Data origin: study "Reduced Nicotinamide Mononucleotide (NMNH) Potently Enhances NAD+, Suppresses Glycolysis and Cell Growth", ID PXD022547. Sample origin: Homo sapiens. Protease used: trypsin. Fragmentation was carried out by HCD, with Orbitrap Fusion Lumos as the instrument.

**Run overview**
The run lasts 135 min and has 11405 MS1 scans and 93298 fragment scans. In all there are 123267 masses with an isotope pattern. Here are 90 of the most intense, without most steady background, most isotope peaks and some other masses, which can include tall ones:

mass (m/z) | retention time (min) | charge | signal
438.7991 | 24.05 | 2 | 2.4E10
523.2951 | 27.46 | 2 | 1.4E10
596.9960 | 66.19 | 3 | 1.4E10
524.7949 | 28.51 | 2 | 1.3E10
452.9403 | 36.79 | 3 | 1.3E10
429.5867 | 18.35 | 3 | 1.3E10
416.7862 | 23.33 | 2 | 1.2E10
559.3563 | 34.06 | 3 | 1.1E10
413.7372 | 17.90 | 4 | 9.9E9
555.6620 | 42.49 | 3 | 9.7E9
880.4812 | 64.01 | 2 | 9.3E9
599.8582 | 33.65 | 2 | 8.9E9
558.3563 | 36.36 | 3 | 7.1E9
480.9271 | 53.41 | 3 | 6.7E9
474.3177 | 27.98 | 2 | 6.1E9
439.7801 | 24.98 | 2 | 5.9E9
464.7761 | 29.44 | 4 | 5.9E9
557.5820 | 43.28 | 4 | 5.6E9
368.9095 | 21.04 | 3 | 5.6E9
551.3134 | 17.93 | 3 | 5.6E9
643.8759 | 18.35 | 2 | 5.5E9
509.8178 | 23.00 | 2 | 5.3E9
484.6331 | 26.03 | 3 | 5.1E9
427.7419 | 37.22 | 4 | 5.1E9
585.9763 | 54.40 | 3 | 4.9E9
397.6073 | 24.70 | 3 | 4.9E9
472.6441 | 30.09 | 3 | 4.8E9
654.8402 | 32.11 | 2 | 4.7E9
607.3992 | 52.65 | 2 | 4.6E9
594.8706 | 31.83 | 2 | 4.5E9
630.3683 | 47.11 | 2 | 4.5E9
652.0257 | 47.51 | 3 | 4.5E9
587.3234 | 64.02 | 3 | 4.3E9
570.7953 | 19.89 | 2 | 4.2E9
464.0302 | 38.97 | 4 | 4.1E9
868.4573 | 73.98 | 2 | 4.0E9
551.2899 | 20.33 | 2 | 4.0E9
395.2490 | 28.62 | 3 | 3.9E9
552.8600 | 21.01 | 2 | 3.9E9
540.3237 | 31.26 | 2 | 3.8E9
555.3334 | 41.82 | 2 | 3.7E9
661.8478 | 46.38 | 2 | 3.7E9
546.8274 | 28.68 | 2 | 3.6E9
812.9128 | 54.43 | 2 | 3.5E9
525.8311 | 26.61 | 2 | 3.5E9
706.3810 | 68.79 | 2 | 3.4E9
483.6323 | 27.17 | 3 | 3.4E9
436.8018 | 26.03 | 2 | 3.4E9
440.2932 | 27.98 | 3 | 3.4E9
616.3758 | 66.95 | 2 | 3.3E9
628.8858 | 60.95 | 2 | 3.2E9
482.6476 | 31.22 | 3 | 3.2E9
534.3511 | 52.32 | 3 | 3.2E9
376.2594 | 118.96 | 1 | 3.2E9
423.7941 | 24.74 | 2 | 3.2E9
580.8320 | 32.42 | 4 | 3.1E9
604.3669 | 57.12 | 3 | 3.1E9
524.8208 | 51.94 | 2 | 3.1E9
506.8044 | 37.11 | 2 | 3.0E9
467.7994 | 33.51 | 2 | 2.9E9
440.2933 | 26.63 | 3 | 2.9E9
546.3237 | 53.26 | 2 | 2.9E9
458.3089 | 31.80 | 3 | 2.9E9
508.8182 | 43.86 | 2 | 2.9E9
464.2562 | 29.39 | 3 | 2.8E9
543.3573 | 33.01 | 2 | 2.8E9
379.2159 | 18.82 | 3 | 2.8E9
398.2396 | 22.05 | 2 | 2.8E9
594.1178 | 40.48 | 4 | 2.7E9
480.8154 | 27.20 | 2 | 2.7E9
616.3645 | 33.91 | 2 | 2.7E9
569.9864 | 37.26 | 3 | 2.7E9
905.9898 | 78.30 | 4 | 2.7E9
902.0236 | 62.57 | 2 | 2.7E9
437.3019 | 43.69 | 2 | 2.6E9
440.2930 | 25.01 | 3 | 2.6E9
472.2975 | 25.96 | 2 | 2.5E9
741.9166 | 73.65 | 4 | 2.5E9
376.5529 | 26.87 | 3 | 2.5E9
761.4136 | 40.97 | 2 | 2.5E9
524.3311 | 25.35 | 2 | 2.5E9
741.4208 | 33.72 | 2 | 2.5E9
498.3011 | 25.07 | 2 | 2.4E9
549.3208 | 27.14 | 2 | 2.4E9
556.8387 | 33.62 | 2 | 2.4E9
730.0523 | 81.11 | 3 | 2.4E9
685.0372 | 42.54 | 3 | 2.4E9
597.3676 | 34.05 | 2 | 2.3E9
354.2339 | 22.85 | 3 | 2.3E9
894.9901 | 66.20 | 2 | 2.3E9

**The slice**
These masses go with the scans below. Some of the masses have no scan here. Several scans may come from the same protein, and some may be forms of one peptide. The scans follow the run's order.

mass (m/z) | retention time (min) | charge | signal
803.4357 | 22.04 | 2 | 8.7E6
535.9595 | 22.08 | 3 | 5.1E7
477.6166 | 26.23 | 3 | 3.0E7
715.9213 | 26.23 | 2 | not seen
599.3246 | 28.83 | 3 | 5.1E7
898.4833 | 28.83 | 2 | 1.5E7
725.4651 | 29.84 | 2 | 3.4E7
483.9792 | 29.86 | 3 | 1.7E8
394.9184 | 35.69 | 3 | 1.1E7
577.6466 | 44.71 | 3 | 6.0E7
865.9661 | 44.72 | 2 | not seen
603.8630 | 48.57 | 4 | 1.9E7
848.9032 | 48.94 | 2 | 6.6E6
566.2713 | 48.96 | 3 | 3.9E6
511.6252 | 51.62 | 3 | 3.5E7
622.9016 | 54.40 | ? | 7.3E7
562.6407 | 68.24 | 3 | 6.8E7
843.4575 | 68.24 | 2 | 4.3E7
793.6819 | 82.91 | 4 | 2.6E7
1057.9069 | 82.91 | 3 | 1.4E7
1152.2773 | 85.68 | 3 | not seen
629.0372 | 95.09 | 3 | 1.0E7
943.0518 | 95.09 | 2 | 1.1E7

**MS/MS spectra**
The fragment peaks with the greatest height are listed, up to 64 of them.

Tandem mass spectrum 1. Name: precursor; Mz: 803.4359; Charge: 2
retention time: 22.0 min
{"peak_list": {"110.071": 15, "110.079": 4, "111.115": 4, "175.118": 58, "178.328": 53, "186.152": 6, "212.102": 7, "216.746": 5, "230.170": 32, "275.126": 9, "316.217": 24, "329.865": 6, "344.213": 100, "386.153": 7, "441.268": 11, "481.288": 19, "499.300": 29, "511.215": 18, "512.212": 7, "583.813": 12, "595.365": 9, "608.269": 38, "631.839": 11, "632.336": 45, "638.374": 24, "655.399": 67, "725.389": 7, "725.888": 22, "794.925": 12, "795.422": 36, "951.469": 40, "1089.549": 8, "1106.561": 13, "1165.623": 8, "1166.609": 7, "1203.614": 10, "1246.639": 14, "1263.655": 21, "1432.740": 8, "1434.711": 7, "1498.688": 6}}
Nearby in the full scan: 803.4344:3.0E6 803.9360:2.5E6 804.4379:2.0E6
Peaks accounted for:
175.118 y1 +R
655.399 y5
1165.623 y10
631.839 y11(2+) +P
344.213 b1 +[TMT6plex]-N
441.268 b2 +P
951.469 b7
638.374 y5-NH3
316.217 a1
794.925 precursor-NH3(2+)
212.102 int. PN
481.288 int. PNLR
511.215 int. PPNSD
608.269 int. PPPNSD
230.170 intact tag
Potential peptides:
1. [TMT6plex]-NPPPNSDPNLRR (90%)
Source protein: Far upstream element-binding protein 3 (FUBP3, Q96I24)

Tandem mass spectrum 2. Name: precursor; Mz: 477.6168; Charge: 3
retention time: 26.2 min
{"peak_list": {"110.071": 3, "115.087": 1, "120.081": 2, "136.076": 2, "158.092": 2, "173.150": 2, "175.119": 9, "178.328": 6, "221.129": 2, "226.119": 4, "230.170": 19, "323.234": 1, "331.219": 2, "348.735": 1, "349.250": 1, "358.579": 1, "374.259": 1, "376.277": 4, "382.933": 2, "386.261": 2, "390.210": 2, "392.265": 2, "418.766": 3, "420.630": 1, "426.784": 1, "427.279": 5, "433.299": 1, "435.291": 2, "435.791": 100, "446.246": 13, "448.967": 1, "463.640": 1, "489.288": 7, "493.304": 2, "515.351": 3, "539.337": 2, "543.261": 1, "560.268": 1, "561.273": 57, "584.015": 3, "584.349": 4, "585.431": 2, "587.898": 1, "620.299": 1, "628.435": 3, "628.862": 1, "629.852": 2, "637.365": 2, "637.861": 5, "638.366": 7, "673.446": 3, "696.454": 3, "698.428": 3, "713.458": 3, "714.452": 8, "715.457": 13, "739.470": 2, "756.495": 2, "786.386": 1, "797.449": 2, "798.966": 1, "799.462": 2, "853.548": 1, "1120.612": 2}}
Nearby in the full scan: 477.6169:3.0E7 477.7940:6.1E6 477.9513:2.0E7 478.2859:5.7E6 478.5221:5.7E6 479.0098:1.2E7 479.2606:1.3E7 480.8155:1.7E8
Peaks accounted for:
175.119 y1 +R
323.234 y3(2+) +LK[TMT6plex]
435.791 y5(2+) +PQ
493.304 y6(2+) +D
331.219 b1 +[TMT6plex]-T
446.246 b2 +D
561.273 b3 +D
786.386 b5 +PQ
628.862 b7(2+) +LK[TMT6plex]
158.092 y1-NH3
515.351 y2-NH3
628.435 y3-NH3
756.495 y4-NH3
853.548 y5-NH3
427.279 y5-NH3(2+)
543.261 b3-H2O
226.119 int. PQ
230.170 intact tag
Potential peptides:
1. [TMT6plex]-TDDPQLK[TMT6plex]R (99%)
Source protein: Cyclic AMP-dependent transcription factor ATF-1 (ATF1, P18846)

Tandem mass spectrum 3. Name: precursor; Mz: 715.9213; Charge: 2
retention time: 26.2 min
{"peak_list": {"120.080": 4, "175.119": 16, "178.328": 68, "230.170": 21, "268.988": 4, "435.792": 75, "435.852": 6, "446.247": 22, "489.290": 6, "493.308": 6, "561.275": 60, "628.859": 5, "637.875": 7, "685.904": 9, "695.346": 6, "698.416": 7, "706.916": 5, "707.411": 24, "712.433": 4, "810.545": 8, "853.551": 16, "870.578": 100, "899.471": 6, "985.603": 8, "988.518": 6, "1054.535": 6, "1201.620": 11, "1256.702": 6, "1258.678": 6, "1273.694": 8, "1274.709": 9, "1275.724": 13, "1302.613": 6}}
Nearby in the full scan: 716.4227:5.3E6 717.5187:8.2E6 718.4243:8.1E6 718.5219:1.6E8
Same neutral mass as scan 2, in a different charge state and at about the same time. Shared peaks include scan 2's b2, b3, y1, y5(2+) and y6(2+).
Peaks accounted for:
175.119 y1 +R
870.578 y5
435.792 y5(2+)
985.603 y6 +D
493.308 y6(2+)
446.247 b2 +[TMT6plex]-TD
561.275 b3 +D
899.471 b6 +PQL
853.551 y5-NH3
706.916 precursor-H2O(2+)
707.411 precursor-NH3(2+)
230.170 intact tag
Potential peptides:
1. [TMT6plex]-TDDPQLK[TMT6plex]R (98%)
Source protein: Cyclic AMP-dependent transcription factor ATF-1 (ATF1, P18846)

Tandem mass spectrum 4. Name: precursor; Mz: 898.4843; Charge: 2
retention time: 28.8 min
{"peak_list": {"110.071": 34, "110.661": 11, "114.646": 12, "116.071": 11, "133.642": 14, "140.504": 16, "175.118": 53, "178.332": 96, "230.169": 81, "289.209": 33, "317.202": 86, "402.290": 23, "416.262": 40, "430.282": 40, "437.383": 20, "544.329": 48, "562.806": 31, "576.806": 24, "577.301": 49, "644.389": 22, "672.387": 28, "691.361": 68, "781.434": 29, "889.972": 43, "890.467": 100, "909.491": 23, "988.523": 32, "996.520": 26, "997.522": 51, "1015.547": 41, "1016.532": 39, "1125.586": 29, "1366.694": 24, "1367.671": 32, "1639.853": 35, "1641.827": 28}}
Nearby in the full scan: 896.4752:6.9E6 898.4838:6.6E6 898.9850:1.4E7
Peaks accounted for:
175.118 y1 +R
416.262 y3 +LQ
781.434 y6 +HVE
909.491 y8 +GA
996.520 y9 +S
1366.694 y12 +NQQ
317.202 b1 +[TMT6plex]-S
430.282 b2 +I
544.329 b3 +N
672.387 b4 +Q
1015.547 b8
576.806 b9(2+) +H
997.522 b8-H2O
289.209 a1
402.290 a2
644.389 a4
889.972 precursor-NH3(2+)
110.071 immonium H
230.169 intact tag
Potential peptides:
1. [TMT6plex]-SINQQSGAHVELQR (99%)
Source protein: Far upstream element-binding protein 3 (FUBP3, Q96I24)

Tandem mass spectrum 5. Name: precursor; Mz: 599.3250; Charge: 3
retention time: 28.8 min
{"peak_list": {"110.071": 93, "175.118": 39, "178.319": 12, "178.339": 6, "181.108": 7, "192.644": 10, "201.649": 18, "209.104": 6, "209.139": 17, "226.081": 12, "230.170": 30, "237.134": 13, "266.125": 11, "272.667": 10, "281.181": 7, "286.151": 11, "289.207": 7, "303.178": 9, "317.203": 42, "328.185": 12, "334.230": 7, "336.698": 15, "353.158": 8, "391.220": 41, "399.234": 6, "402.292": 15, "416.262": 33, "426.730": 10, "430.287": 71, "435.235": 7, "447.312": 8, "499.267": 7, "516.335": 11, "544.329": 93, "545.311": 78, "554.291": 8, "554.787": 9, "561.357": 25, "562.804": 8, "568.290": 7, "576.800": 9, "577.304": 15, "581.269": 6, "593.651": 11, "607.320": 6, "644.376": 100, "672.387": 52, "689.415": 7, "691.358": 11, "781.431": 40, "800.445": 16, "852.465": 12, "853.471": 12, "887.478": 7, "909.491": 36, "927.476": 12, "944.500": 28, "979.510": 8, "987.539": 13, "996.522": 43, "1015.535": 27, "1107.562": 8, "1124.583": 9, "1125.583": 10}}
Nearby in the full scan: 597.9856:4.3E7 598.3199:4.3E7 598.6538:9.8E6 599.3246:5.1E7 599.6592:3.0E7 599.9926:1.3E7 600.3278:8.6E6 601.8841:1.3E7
Same neutral mass as scan 4, in a different charge state and at about the same time. Recurring here: that scan's b4, b8, b9(2+), y1, y3, y6, y8 and y9.
Peaks accounted for:
175.118 y1 +R
303.178 y2 +Q
416.262 y3 +L
545.311 y4 +E
644.376 y5 +V
781.431 y6 +H
391.220 y6(2+)
852.465 y7 +A
909.491 y8 +G
996.522 y9 +S
1124.583 y10 +Q
317.203 b1 +[TMT6plex]-S
430.287 b2 +I
544.329 b3 +N
672.387 b4 +Q
800.445 b5 +Q
887.478 b6 +S
944.500 b7 +G
1015.535 b8 +A
576.800 b9(2+) +H
286.151 y2-NH3
399.234 y3-NH3
1107.562 y10-NH3
927.476 b7-NH3
568.290 b9-NH3(2+)
289.207 a1
402.292 a2
516.335 a3
987.539 a8
593.651 precursor-NH3(3+)
181.108 int. AH-CO
209.104 int. AH
209.139 int. HV-CO
237.134 int. HV
266.125 int. GAH
353.158 int. SGAH
110.071 immonium H
230.170 intact tag
853.471 y7+i
1125.583 y10+i
Potential peptides:
1. [TMT6plex]-SINQQSGAHVELQR (99%)
Source protein: Far upstream element-binding protein 3 (FUBP3, Q96I24)

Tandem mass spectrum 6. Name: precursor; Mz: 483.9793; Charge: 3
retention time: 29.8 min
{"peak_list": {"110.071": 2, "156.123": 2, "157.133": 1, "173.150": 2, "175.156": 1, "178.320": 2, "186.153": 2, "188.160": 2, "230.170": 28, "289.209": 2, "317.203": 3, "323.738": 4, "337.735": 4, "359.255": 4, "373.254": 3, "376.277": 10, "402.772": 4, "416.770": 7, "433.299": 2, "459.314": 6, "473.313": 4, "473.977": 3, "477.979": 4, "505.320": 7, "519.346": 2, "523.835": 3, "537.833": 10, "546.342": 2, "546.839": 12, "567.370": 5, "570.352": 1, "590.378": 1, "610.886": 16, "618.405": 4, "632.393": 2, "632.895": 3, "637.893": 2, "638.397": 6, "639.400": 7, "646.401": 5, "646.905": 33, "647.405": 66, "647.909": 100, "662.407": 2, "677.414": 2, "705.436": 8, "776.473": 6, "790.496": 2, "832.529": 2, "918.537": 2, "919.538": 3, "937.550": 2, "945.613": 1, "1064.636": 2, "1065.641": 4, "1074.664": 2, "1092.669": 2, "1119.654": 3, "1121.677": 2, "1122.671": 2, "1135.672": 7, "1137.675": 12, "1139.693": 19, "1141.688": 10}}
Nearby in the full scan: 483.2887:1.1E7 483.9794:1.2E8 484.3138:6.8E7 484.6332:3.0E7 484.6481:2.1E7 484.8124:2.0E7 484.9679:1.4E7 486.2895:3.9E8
Peaks accounted for:
376.277 y1 +K[TMT6plex]
505.320 y2 +E
618.405 y3 +L
705.436 y4 +S
776.473 y5 +A
567.370 y6(2+) +K[TMT6plex]
317.203 b1 +[TMT6plex]-S
337.735 b2(2+) +K[TMT6plex]
373.254 b3(2+) +A
832.529 b4 +S
416.770 b4(2+)
945.613 b5 +L
473.313 b5(2+)
1074.664 b6 +E
537.833 b6(2+)
289.209 a1
477.979 precursor-H2O(3+)
230.170 intact tag
Potential peptides:
1. [TMT6plex]-SK[TMT6plex]ASLEK[TMT6plex] (99%)
Source protein: Monocarboxylate transporter 1 (SLC16A1, P53985)

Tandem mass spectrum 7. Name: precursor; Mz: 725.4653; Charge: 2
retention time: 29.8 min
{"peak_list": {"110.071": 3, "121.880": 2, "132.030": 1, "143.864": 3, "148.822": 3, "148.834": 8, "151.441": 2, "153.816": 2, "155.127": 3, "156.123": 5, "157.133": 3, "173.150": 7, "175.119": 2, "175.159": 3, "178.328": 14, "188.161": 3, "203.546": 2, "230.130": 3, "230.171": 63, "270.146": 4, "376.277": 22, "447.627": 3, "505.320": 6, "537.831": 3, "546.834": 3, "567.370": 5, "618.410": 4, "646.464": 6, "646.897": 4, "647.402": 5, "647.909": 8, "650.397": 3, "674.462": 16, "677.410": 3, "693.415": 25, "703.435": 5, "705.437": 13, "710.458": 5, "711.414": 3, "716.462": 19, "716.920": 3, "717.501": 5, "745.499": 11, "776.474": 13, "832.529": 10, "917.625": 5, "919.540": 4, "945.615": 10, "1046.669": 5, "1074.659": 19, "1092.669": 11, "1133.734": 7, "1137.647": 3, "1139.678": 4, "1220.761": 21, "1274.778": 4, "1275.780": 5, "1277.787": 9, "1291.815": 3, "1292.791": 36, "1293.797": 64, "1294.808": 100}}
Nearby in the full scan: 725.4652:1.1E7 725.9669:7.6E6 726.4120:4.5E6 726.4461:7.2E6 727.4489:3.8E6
Same neutral mass as scan 6, at another charge and at about the same time. The peaks in common include scan 6's b6, b6(2+), y1, y2, y3, y4, y5 and y6(2+).
Peaks accounted for:
376.277 y1 +K[TMT6plex]
505.320 y2 +E
618.410 y3 +L
705.437 y4 +S
776.474 y5 +A
1133.734 y6 +K[TMT6plex]
567.370 y6(2+)
674.462 b2 +[TMT6plex]-SK[TMT6plex]
745.499 b3 +A
832.529 b4 +S
945.615 b5 +L
1074.659 b6 +E
537.831 b6(2+)
646.464 a2
717.501 a3
917.625 a5
1046.669 a6
716.462 precursor-H2O(2+)
230.171 intact tag
Potential peptides:
1. [TMT6plex]-SK[TMT6plex]ASLEK[TMT6plex] (99%)
Source protein: Monocarboxylate transporter 1 (SLC16A1, P53985)

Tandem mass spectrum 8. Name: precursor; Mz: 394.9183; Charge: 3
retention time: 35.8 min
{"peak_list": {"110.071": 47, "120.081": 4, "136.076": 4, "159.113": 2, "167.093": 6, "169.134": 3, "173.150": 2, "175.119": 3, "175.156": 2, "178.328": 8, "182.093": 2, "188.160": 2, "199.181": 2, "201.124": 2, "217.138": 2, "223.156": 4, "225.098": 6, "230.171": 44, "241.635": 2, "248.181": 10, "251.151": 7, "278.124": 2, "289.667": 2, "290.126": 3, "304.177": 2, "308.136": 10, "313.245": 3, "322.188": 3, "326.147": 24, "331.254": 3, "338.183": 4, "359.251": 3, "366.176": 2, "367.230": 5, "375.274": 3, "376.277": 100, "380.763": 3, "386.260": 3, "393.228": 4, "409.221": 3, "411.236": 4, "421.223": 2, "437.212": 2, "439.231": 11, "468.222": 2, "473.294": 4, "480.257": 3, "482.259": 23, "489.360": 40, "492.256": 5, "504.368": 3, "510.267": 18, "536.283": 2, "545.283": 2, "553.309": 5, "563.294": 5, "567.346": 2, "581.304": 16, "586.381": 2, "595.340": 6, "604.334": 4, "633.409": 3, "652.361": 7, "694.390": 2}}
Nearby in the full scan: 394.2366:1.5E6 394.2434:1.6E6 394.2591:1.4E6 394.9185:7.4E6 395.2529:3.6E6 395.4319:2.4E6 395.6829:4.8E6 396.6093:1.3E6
Peaks accounted for: -
Potential peptides: no reliable match

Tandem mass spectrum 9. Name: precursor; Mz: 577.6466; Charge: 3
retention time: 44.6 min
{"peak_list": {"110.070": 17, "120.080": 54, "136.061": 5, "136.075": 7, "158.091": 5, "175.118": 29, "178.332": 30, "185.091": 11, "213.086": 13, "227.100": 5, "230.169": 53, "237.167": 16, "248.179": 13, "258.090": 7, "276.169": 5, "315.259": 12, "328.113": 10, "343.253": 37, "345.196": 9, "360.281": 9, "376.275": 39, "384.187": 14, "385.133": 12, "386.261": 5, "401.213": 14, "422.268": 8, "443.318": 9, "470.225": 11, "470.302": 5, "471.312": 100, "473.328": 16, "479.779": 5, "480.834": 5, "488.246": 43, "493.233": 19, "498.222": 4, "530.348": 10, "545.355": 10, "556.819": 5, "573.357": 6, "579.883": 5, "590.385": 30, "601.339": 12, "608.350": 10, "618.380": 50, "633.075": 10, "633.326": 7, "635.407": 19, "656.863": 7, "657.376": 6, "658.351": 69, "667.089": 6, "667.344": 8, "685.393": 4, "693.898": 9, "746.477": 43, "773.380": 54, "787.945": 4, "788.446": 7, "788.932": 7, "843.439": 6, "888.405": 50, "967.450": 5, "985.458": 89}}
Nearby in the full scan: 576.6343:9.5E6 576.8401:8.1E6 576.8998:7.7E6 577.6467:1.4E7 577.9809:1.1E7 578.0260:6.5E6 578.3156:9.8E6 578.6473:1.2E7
Peaks accounted for:
175.118 y1 +R
401.213 y3 +PE
488.246 y4 +S
658.351 y6 +GI
773.380 y7 +D
888.405 y8 +D
985.458 y9 +P
493.233 y9(2+)
746.477 b4
422.268 b5(2+) +P
479.779 b6(2+) +D
158.091 y1-NH3
384.187 y3-NH3
967.450 y9-H2O
656.863 b10-H2O(2+)
185.091 int. SP
213.086 int. PD
328.113 int. PDD
385.133 int. PDDG
498.222 int. PDDGI
120.080 immonium F
230.169 intact tag
Potential peptides:
1. IQFK[TMT6plex]PDDGISPER (99%)
Source protein: Far upstream element-binding protein 3 (FUBP3, Q96I24)

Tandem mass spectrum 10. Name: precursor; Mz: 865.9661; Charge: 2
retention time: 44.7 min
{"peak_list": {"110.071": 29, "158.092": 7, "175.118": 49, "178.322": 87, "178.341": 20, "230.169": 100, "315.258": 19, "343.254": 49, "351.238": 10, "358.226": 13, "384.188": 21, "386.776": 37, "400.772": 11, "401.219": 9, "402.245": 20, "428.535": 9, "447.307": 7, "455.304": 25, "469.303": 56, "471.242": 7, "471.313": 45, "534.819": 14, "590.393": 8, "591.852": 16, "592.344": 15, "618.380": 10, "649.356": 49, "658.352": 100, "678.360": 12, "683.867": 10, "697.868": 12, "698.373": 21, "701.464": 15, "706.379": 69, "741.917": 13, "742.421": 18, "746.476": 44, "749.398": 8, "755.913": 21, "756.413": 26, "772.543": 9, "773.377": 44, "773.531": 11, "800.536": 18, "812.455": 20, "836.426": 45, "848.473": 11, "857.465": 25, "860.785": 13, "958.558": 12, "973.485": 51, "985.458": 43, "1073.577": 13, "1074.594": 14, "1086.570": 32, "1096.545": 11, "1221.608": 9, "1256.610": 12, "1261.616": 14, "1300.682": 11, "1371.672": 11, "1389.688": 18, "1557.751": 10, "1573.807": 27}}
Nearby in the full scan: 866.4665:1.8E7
The same neutral mass as scan 9, in a different charge state and at about the same time. The peaks in common include that scan's b4, y1, y3, y6, y7 and y9.
Peaks accounted for:
175.118 y1 +R
401.219 y3 +PE
658.352 y6 +GIS
773.377 y7 +D
985.458 y9 +PD
746.476 b4
958.558 b6 +PD
1073.577 b7 +D
158.092 y1-NH3
384.188 y3-NH3
857.465 precursor-NH3(2+)
230.169 intact tag
Potential peptides:
1. IQFK[TMT6plex]PDDGISPER (70%)
Source protein: Far upstream element-binding protein 3 (FUBP3, Q96I24), if the peptide is right

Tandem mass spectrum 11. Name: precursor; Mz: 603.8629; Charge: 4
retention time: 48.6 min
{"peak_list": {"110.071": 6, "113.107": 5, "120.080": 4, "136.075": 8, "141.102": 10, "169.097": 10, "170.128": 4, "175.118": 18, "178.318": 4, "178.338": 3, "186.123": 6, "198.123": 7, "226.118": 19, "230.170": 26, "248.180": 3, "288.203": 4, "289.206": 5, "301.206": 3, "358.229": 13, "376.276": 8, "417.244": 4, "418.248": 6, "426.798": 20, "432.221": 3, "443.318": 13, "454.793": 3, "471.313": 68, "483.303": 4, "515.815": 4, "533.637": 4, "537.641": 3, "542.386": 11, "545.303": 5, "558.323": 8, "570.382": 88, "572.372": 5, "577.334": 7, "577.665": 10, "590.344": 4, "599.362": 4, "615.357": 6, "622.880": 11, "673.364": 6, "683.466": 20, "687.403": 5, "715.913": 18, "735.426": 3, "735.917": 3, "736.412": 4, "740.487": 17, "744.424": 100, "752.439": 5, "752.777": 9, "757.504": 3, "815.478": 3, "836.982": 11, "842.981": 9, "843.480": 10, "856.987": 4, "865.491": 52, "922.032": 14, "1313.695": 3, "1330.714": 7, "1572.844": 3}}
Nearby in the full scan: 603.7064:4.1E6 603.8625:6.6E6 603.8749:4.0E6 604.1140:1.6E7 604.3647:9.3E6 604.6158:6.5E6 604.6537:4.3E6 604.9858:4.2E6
Peaks accounted for:
175.118 y1 +R
432.221 y3 +QE
545.303 y4 +L
673.364 y5 +Q
515.815 y6(2+) +K[TMT6plex]
622.880 y8(2+) +TI
687.403 y9(2+) +E
715.913 y10(2+) +G
744.424 y11(2+) +G
735.426 y11-H2O(2+)
735.917 y11-NH3(2+)
454.793 b7-NH3(2+)
483.303 b8-NH3(2+)
599.362 precursor-H2O(4+)
230.170 intact tag
736.412 y11-NH3(2+)+i
Potential peptides:
1. [TMT6plex]-VGLVIGR[Deamidated]GGETIK[TMT6plex]QLQER (85%)
Source protein: Far upstream element-binding protein 3 (FUBP3, Q96I24)

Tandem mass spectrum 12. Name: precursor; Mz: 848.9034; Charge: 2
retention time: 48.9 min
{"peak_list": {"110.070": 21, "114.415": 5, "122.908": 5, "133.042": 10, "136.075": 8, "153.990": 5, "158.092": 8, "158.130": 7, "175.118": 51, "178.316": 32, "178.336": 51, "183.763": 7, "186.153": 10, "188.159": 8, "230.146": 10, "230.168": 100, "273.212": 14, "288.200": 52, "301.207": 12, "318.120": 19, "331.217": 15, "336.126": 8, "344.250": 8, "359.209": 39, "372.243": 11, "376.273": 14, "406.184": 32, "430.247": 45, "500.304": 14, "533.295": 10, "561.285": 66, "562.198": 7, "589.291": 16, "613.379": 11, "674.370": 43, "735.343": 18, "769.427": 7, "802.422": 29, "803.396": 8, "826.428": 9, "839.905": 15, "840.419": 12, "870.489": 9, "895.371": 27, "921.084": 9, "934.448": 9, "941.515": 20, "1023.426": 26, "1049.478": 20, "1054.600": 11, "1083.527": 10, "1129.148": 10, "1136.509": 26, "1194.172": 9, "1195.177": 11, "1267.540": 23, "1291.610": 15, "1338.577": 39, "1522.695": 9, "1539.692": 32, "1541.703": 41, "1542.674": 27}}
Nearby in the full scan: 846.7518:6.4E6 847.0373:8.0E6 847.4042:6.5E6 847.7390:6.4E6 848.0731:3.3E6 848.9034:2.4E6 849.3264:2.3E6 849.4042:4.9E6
Peaks accounted for:
175.118 y1 +R
406.184 y3 +AC[Carbamidomethyl]
735.343 y6 +SLE
895.371 y7 +C[Carbamidomethyl]
1023.426 y8 +Q
1136.509 y9 +I
1267.540 y10 +M
1338.577 y11 +A
359.209 b1 +[TMT6plex]-E
430.247 b2 +A
561.285 b3 +M
674.370 b4 +I
802.422 b5 +Q
1049.478 b7 +C[Carbamidomethyl]S
1291.610 b9 +LE
1522.695 b11 +AC[Carbamidomethyl]
158.092 y1-NH3
318.120 y2-NH3
331.217 a1
533.295 a3
839.905 precursor-H2O(2+)
133.042 immonium C(cam)
230.168 intact tag
Potential peptides:
1. [TMT6plex]-EAMIQC[Carbamidomethyl]SLEAC[Carbamidomethyl]R (99%)
Source protein: Kanadaptin (SLC4A1AP, Q9BWU0)

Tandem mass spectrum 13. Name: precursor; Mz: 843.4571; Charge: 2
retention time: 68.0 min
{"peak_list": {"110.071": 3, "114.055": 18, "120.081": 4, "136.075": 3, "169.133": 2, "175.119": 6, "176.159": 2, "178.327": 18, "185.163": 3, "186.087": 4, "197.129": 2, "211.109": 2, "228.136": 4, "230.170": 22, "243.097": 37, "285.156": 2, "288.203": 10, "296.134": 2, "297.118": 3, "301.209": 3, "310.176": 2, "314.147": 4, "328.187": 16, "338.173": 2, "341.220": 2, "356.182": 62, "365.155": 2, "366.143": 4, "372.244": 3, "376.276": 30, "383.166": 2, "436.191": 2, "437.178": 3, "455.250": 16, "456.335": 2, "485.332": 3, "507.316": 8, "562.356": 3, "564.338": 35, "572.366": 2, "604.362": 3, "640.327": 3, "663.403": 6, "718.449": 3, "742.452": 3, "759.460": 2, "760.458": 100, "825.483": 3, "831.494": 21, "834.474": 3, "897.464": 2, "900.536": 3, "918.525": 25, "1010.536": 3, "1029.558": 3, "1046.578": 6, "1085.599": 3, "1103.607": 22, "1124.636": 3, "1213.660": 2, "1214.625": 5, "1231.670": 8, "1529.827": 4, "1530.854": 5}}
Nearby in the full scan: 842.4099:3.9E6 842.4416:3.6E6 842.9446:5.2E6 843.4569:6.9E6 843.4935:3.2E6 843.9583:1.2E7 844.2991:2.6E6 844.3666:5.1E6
Peaks accounted for:
376.276 y1 +K[TMT6plex]
507.316 y2 +M
564.338 y3 +G
663.403 y4 +V
760.458 y5 +P
831.494 y6 +A
918.525 y7 +S
1046.578 y8 +Q
1103.607 y9 +G
1231.670 y10 +Q
114.055 b1 +[Acetyl]-A
243.097 b2 +E
356.182 b3 +L
455.250 b4 +V
640.327 b6 +QG
1029.558 y8-NH3
1085.599 y9-H2O
1213.660 y10-H2O
1214.625 y10-NH3
338.173 b3-H2O
328.187 a3
169.133 int. PV-CO
186.087 int. QG
197.129 int. PV
228.136 int. VQ
285.156 int. VQG
314.147 int. QGQ
341.220 int. LVQ
230.170 intact tag
Potential peptides:
1. [Acetyl]-AELVQGQSAPVGMK[TMT6plex] (99%)
Source protein: Far upstream element-binding protein 3 (FUBP3, Q96I24)

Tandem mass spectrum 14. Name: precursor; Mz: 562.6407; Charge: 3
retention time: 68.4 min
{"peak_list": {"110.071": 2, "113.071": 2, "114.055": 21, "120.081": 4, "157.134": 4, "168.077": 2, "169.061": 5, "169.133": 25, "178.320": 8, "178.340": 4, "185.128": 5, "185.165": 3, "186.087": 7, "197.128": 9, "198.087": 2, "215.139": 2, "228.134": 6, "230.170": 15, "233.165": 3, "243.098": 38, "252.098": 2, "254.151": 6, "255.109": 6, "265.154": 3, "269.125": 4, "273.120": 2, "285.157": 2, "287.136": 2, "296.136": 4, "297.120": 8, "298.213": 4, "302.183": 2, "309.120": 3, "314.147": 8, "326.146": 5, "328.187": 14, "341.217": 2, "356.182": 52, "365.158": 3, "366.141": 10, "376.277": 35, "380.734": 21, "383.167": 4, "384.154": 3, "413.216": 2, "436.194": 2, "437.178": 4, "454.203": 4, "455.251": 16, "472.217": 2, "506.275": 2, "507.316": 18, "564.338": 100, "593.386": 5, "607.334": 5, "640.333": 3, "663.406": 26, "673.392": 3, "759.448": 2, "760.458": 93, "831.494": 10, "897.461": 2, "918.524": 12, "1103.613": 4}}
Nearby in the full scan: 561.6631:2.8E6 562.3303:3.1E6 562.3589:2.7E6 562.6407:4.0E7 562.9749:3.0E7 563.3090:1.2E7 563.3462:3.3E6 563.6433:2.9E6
The same neutral mass as scan 13, at another charge and at about the same time. The peaks in common include scan 13's y1, y2, y3, y4, y5, y6, y7 and y9.
Peaks accounted for:
376.277 y1 +K[TMT6plex]
507.316 y2 +M
564.338 y3 +G
663.406 y4 +V
760.458 y5 +P
380.734 y5(2+)
831.494 y6 +A
918.524 y7 +S
1103.613 y9 +GQ
114.055 b1 +[Acetyl]-A
243.098 b2 +E
356.182 b3 +L
455.251 b4 +V
640.333 b6 +QG
607.334 y10-H2O(2+)
328.187 a3
169.133 int. PV-CO
186.087 int. QG
197.128 int. PV
228.134 int. VQ
254.151 int. PVG
255.109 int. GQS-H2O
269.125 int. QSA-H2O
273.120 int. GQS
285.157 int. VQG
287.136 int. QSA
314.147 int. QGQ
341.217 int. LVQ
413.216 int. VQGQ
230.170 intact tag
Potential peptides:
1. [Acetyl]-AELVQGQSAPVGMK[TMT6plex] (99%)
Source protein: Far upstream element-binding protein 3 (FUBP3, Q96I24)

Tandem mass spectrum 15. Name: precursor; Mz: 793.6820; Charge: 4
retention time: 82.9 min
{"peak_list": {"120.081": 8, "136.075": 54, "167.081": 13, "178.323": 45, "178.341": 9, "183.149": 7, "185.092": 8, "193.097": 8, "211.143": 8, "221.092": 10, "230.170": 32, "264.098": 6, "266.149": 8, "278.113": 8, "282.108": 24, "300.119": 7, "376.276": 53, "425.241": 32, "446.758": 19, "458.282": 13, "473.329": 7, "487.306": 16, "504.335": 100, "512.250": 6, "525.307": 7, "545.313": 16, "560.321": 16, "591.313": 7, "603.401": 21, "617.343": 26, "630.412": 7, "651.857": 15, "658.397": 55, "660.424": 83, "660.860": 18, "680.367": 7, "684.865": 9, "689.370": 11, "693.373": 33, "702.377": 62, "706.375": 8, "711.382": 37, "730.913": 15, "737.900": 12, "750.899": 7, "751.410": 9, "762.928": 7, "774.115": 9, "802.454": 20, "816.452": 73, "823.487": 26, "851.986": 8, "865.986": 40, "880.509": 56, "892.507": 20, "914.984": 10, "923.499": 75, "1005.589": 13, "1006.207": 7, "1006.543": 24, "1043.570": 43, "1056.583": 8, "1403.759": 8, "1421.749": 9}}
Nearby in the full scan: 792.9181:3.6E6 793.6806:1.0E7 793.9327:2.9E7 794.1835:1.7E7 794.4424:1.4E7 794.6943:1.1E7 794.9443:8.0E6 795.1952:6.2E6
Peaks accounted for:
376.276 y1 +K[TMT6plex]
504.335 y2 +Q
603.401 y3 +V
660.424 y4 +G
823.487 y5 +Y
880.509 y6 +G
1043.570 y7 +Y
458.282 b2 +[TMT6plex]-ID
545.313 b3 +S
658.397 b4 +I
892.507 b6 +PH
446.758 b6(2+)
1005.589 b7 +L
560.321 b8(2+) +N
617.343 b9(2+) +N
660.860 b10(2+) +S
1421.749 b11 +T
711.382 b11(2+)
816.452 b13(2+) +PL
865.986 b14(2+) +V
923.499 b15(2+) +D
487.306 y2-NH3
651.857 b10-H2O(2+)
1403.759 b11-H2O
702.377 b11-H2O(2+)
750.899 b12-H2O(2+)
914.984 b15-NH3(2+)
1006.543 b17-H2O(2+)
167.081 int. PS-H2O
183.149 int. IP-CO
185.092 int. PS
193.097 int. YG-CO
211.143 int. IP
221.092 int. YG
278.113 int. GYG
282.108 int. DPS-H2O
300.119 int. DPS
425.241 int. PLVD
136.075 immonium Y
230.170 intact tag
Potential peptides:
1. [TMT6plex]-IDSIPHLNNSTPLVDPSVYGYGVQK[TMT6plex] (99%)
Source protein: Far upstream element-binding protein 3 (FUBP3, Q96I24)

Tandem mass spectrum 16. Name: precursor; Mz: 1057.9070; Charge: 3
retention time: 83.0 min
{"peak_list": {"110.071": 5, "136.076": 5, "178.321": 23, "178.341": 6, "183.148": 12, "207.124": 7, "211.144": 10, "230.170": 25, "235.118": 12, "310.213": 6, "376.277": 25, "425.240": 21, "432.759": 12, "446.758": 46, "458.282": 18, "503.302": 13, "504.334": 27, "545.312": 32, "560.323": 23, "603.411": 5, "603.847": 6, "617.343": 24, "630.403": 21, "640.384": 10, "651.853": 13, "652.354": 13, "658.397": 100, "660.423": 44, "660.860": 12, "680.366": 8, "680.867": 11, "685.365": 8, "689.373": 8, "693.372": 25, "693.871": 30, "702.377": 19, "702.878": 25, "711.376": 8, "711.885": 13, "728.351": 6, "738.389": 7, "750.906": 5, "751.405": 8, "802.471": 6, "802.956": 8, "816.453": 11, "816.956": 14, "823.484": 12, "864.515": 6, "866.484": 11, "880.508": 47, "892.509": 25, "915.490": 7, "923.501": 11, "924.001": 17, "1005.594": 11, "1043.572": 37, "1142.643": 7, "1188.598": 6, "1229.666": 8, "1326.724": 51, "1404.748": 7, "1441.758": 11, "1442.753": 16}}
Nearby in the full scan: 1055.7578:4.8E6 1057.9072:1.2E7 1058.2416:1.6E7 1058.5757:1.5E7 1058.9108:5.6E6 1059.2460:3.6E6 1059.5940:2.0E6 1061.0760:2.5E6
The same neutral mass as scan 15, in a different charge state and at about the same time. Recurring here: that scan's b15(2+), y1, y2, y3, y4, y5, y6 and y7.
Peaks accounted for:
376.277 y1 +K[TMT6plex]
504.334 y2 +Q
603.411 y3 +V
660.423 y4 +G
823.484 y5 +Y
880.508 y6 +G
1043.572 y7 +Y
1142.643 y8 +V
1229.666 y9 +S
1326.724 y10 +P
1441.758 y11 +D
458.282 b2 +[TMT6plex]-ID
545.312 b3 +S
658.397 b4 +I
892.509 b6 +PH
446.758 b6(2+)
1005.594 b7 +L
503.302 b7(2+)
560.323 b8(2+) +N
617.343 b9(2+) +N
660.860 b10(2+) +S
711.376 b11(2+) +T
816.453 b13(2+) +PL
923.501 b15(2+) +VD
640.384 b4-H2O
651.853 b10-H2O(2+)
652.354 b10-NH3(2+)
1404.748 b11-NH3
702.377 b11-H2O(2+)
702.878 b11-NH3(2+)
750.906 b12-H2O(2+)
751.405 b12-NH3(2+)
630.403 a4
864.515 a6
183.148 int. IP-CO
207.124 int. PH-CO
211.144 int. IP
235.118 int. PH
310.213 int. PLV
425.240 int. PLVD
110.071 immonium H
136.076 immonium Y
230.170 intact tag
816.956 b13(2+)+i
924.001 b15(2+)+i
1442.753 y11+i
Potential peptides:
1. [TMT6plex]-IDSIPHLNNSTPLVDPSVYGYGVQK[TMT6plex] (99%)
Source protein: Far upstream element-binding protein 3 (FUBP3, Q96I24)

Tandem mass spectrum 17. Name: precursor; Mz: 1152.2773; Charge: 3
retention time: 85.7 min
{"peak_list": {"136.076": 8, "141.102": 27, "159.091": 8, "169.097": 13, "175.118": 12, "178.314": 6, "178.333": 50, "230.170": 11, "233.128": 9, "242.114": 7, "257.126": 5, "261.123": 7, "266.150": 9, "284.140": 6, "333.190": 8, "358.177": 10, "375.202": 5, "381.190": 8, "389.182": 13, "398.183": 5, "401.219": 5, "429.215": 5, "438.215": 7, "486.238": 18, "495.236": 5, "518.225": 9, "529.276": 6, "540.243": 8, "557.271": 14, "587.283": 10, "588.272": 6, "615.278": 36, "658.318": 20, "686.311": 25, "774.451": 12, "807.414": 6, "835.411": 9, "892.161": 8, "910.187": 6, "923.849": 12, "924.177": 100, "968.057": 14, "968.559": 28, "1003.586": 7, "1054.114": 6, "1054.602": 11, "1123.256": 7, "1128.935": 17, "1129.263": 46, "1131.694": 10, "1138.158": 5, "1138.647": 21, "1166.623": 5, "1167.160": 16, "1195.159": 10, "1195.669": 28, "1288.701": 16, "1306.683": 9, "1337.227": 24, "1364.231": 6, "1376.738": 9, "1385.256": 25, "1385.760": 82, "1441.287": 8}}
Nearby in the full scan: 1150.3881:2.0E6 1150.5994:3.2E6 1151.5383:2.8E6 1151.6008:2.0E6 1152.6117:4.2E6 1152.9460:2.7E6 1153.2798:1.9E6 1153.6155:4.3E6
Peaks accounted for:
175.118 y1 +R
333.190 y3 +GT
774.451 y8
1131.694 y9 +K[TMT6plex]
968.057 y16(2+)
1003.586 y17(2+) +A
1054.114 y18(2+) +T
1138.158 y20(2+) +PA
1195.159 y22(2+) +GG
1385.256 y25(2+) +PPW
169.097 b2 +AP
266.150 b3 +P
429.215 b4 +Y
557.271 b5 +Q
686.311 b6 +E
1376.738 y25-NH3(2+)
1441.287 y26-NH3(2+)
540.243 b5-NH3
141.102 a2
401.219 a4
529.276 a5
658.318 a6
358.177 int. PPY
381.190 int. PPW
389.182 int. PYQ
398.183 int. PWGG
438.215 int. PPWG
495.236 int. PPWGG
518.225 int. PYQE
615.278 int. PPYQE
136.076 immonium Y
159.091 immonium W
230.170 intact tag
968.559 y16(2+)+i
Potential peptides:
1. APPYQEPPWGGPATAPYSLETLK[TMT6plex]GGTILGTR (90%)
Source protein: Kanadaptin (SLC4A1AP, Q9BWU0)

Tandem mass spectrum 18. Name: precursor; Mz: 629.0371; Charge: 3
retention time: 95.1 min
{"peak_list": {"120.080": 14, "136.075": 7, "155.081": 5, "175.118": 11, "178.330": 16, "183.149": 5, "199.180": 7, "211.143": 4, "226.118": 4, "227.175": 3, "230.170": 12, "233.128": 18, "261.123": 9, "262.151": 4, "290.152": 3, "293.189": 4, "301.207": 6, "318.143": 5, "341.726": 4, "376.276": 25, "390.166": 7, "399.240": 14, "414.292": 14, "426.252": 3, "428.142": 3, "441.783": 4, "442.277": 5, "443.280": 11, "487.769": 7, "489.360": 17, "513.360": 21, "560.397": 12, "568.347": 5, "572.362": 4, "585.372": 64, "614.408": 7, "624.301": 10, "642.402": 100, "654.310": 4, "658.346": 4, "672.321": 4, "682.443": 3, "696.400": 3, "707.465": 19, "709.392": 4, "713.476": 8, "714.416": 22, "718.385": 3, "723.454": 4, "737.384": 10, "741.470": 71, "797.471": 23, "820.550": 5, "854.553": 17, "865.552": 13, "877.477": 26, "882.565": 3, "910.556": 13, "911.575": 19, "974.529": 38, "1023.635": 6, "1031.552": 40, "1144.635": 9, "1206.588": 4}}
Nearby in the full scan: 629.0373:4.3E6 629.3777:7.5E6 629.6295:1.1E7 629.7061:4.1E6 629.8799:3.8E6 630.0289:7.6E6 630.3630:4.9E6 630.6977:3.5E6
Peaks accounted for:
175.118 y1 +R
262.151 y2 +S
585.372 y5 +PLL
293.189 y5(2+)
714.416 y6 +E
877.477 y7 +Y
974.529 y8 +P
487.769 y8(2+)
1031.552 y9 +G
1144.635 y10 +L
301.207 b1 +[TMT6plex]-A
414.292 b2 +L
513.360 b3 +V
642.402 b4 +E
741.470 b5 +V
854.553 b6 +L
911.575 b7 +G
568.347 y5-NH3
696.400 y6-H2O
723.454 b5-H2O
614.408 a4
713.476 a5
155.081 int. GP
183.149 int. PL-CO
199.180 int. LL-CO
211.143 int. PL
227.175 int. LL
233.128 int. PY-CO
261.123 int. PY
318.143 int. GPY
390.166 int. PYE
136.075 immonium Y
230.170 intact tag
Potential peptides:
1. [TMT6plex]-ALVEVLGPYEPLLSR (99%)
Source protein: Reticulophagy regulator 3 (RETREG3, Q86VR2)

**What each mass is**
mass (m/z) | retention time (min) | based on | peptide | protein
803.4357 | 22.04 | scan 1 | [TMT6plex]-NPPPNSDPNLRR | FUBP3
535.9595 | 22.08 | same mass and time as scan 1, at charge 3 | [TMT6plex]-NPPPNSDPNLRR | FUBP3
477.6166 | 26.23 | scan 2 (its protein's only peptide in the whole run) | [TMT6plex]-TDDPQLK[TMT6plex]R | ATF1 (rests on one peptide)
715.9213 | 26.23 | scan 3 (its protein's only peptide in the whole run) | [TMT6plex]-TDDPQLK[TMT6plex]R | ATF1 (rests on one peptide)
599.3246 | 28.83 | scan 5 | [TMT6plex]-SINQQSGAHVELQR | FUBP3
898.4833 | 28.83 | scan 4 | [TMT6plex]-SINQQSGAHVELQR | FUBP3
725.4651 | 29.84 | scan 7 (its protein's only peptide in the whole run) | [TMT6plex]-SK[TMT6plex]ASLEK[TMT6plex] | SLC16A1 (rests on one peptide)
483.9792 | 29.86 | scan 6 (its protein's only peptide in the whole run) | [TMT6plex]-SK[TMT6plex]ASLEK[TMT6plex] | SLC16A1 (rests on one peptide)
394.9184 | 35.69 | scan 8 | unlabelled | -
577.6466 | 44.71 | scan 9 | IQFK[TMT6plex]PDDGISPER | FUBP3
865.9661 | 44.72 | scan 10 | IQFK[TMT6plex]PDDGISPER (uncertain) | FUBP3, if the peptide is right
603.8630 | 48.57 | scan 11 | [TMT6plex]-VGLVIGR[Deamidated]GGETIK[TMT6plex]QLQER | FUBP3
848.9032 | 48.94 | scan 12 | [TMT6plex]-EAMIQC[Carbamidomethyl]SLEAC[Carbamidomethyl]R | SLC4A1AP
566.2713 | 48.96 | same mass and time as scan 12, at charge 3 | [TMT6plex]-EAMIQC[Carbamidomethyl]SLEAC[Carbamidomethyl]R | SLC4A1AP
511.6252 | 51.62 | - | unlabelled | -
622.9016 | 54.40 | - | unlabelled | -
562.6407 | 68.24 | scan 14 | [Acetyl]-AELVQGQSAPVGMK[TMT6plex] | FUBP3
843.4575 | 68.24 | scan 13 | [Acetyl]-AELVQGQSAPVGMK[TMT6plex] | FUBP3
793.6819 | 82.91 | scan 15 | [TMT6plex]-IDSIPHLNNSTPLVDPSVYGYGVQK[TMT6plex] | FUBP3
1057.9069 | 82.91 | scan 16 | [TMT6plex]-IDSIPHLNNSTPLVDPSVYGYGVQK[TMT6plex] | FUBP3
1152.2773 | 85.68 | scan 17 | APPYQEPPWGGPATAPYSLETLK[TMT6plex]GGTILGTR | SLC4A1AP
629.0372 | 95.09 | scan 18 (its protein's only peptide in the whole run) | [TMT6plex]-ALVEVLGPYEPLLSR | RETREG3 (rests on one peptide)
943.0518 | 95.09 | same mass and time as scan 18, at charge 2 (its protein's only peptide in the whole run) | [TMT6plex]-ALVEVLGPYEPLLSR | RETREG3 (rests on one peptide)

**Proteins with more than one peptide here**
- Scans 1, 4, 5, 9, 11, 13, 14, 15 and 16: 6 peptides of Far upstream element-binding protein 3 (FUBP3, Q96I24). These scans cover residues 2-15, 33-57, 174-191, 287-299 and 379-404 of its 572 residues. Scan 10 may belong here too.
- Scans 12 and 17: 2 peptides of Kanadaptin (SLC4A1AP, Q9BWU0). These scans cover residues 97-127 and 371-382 of its 742 residues.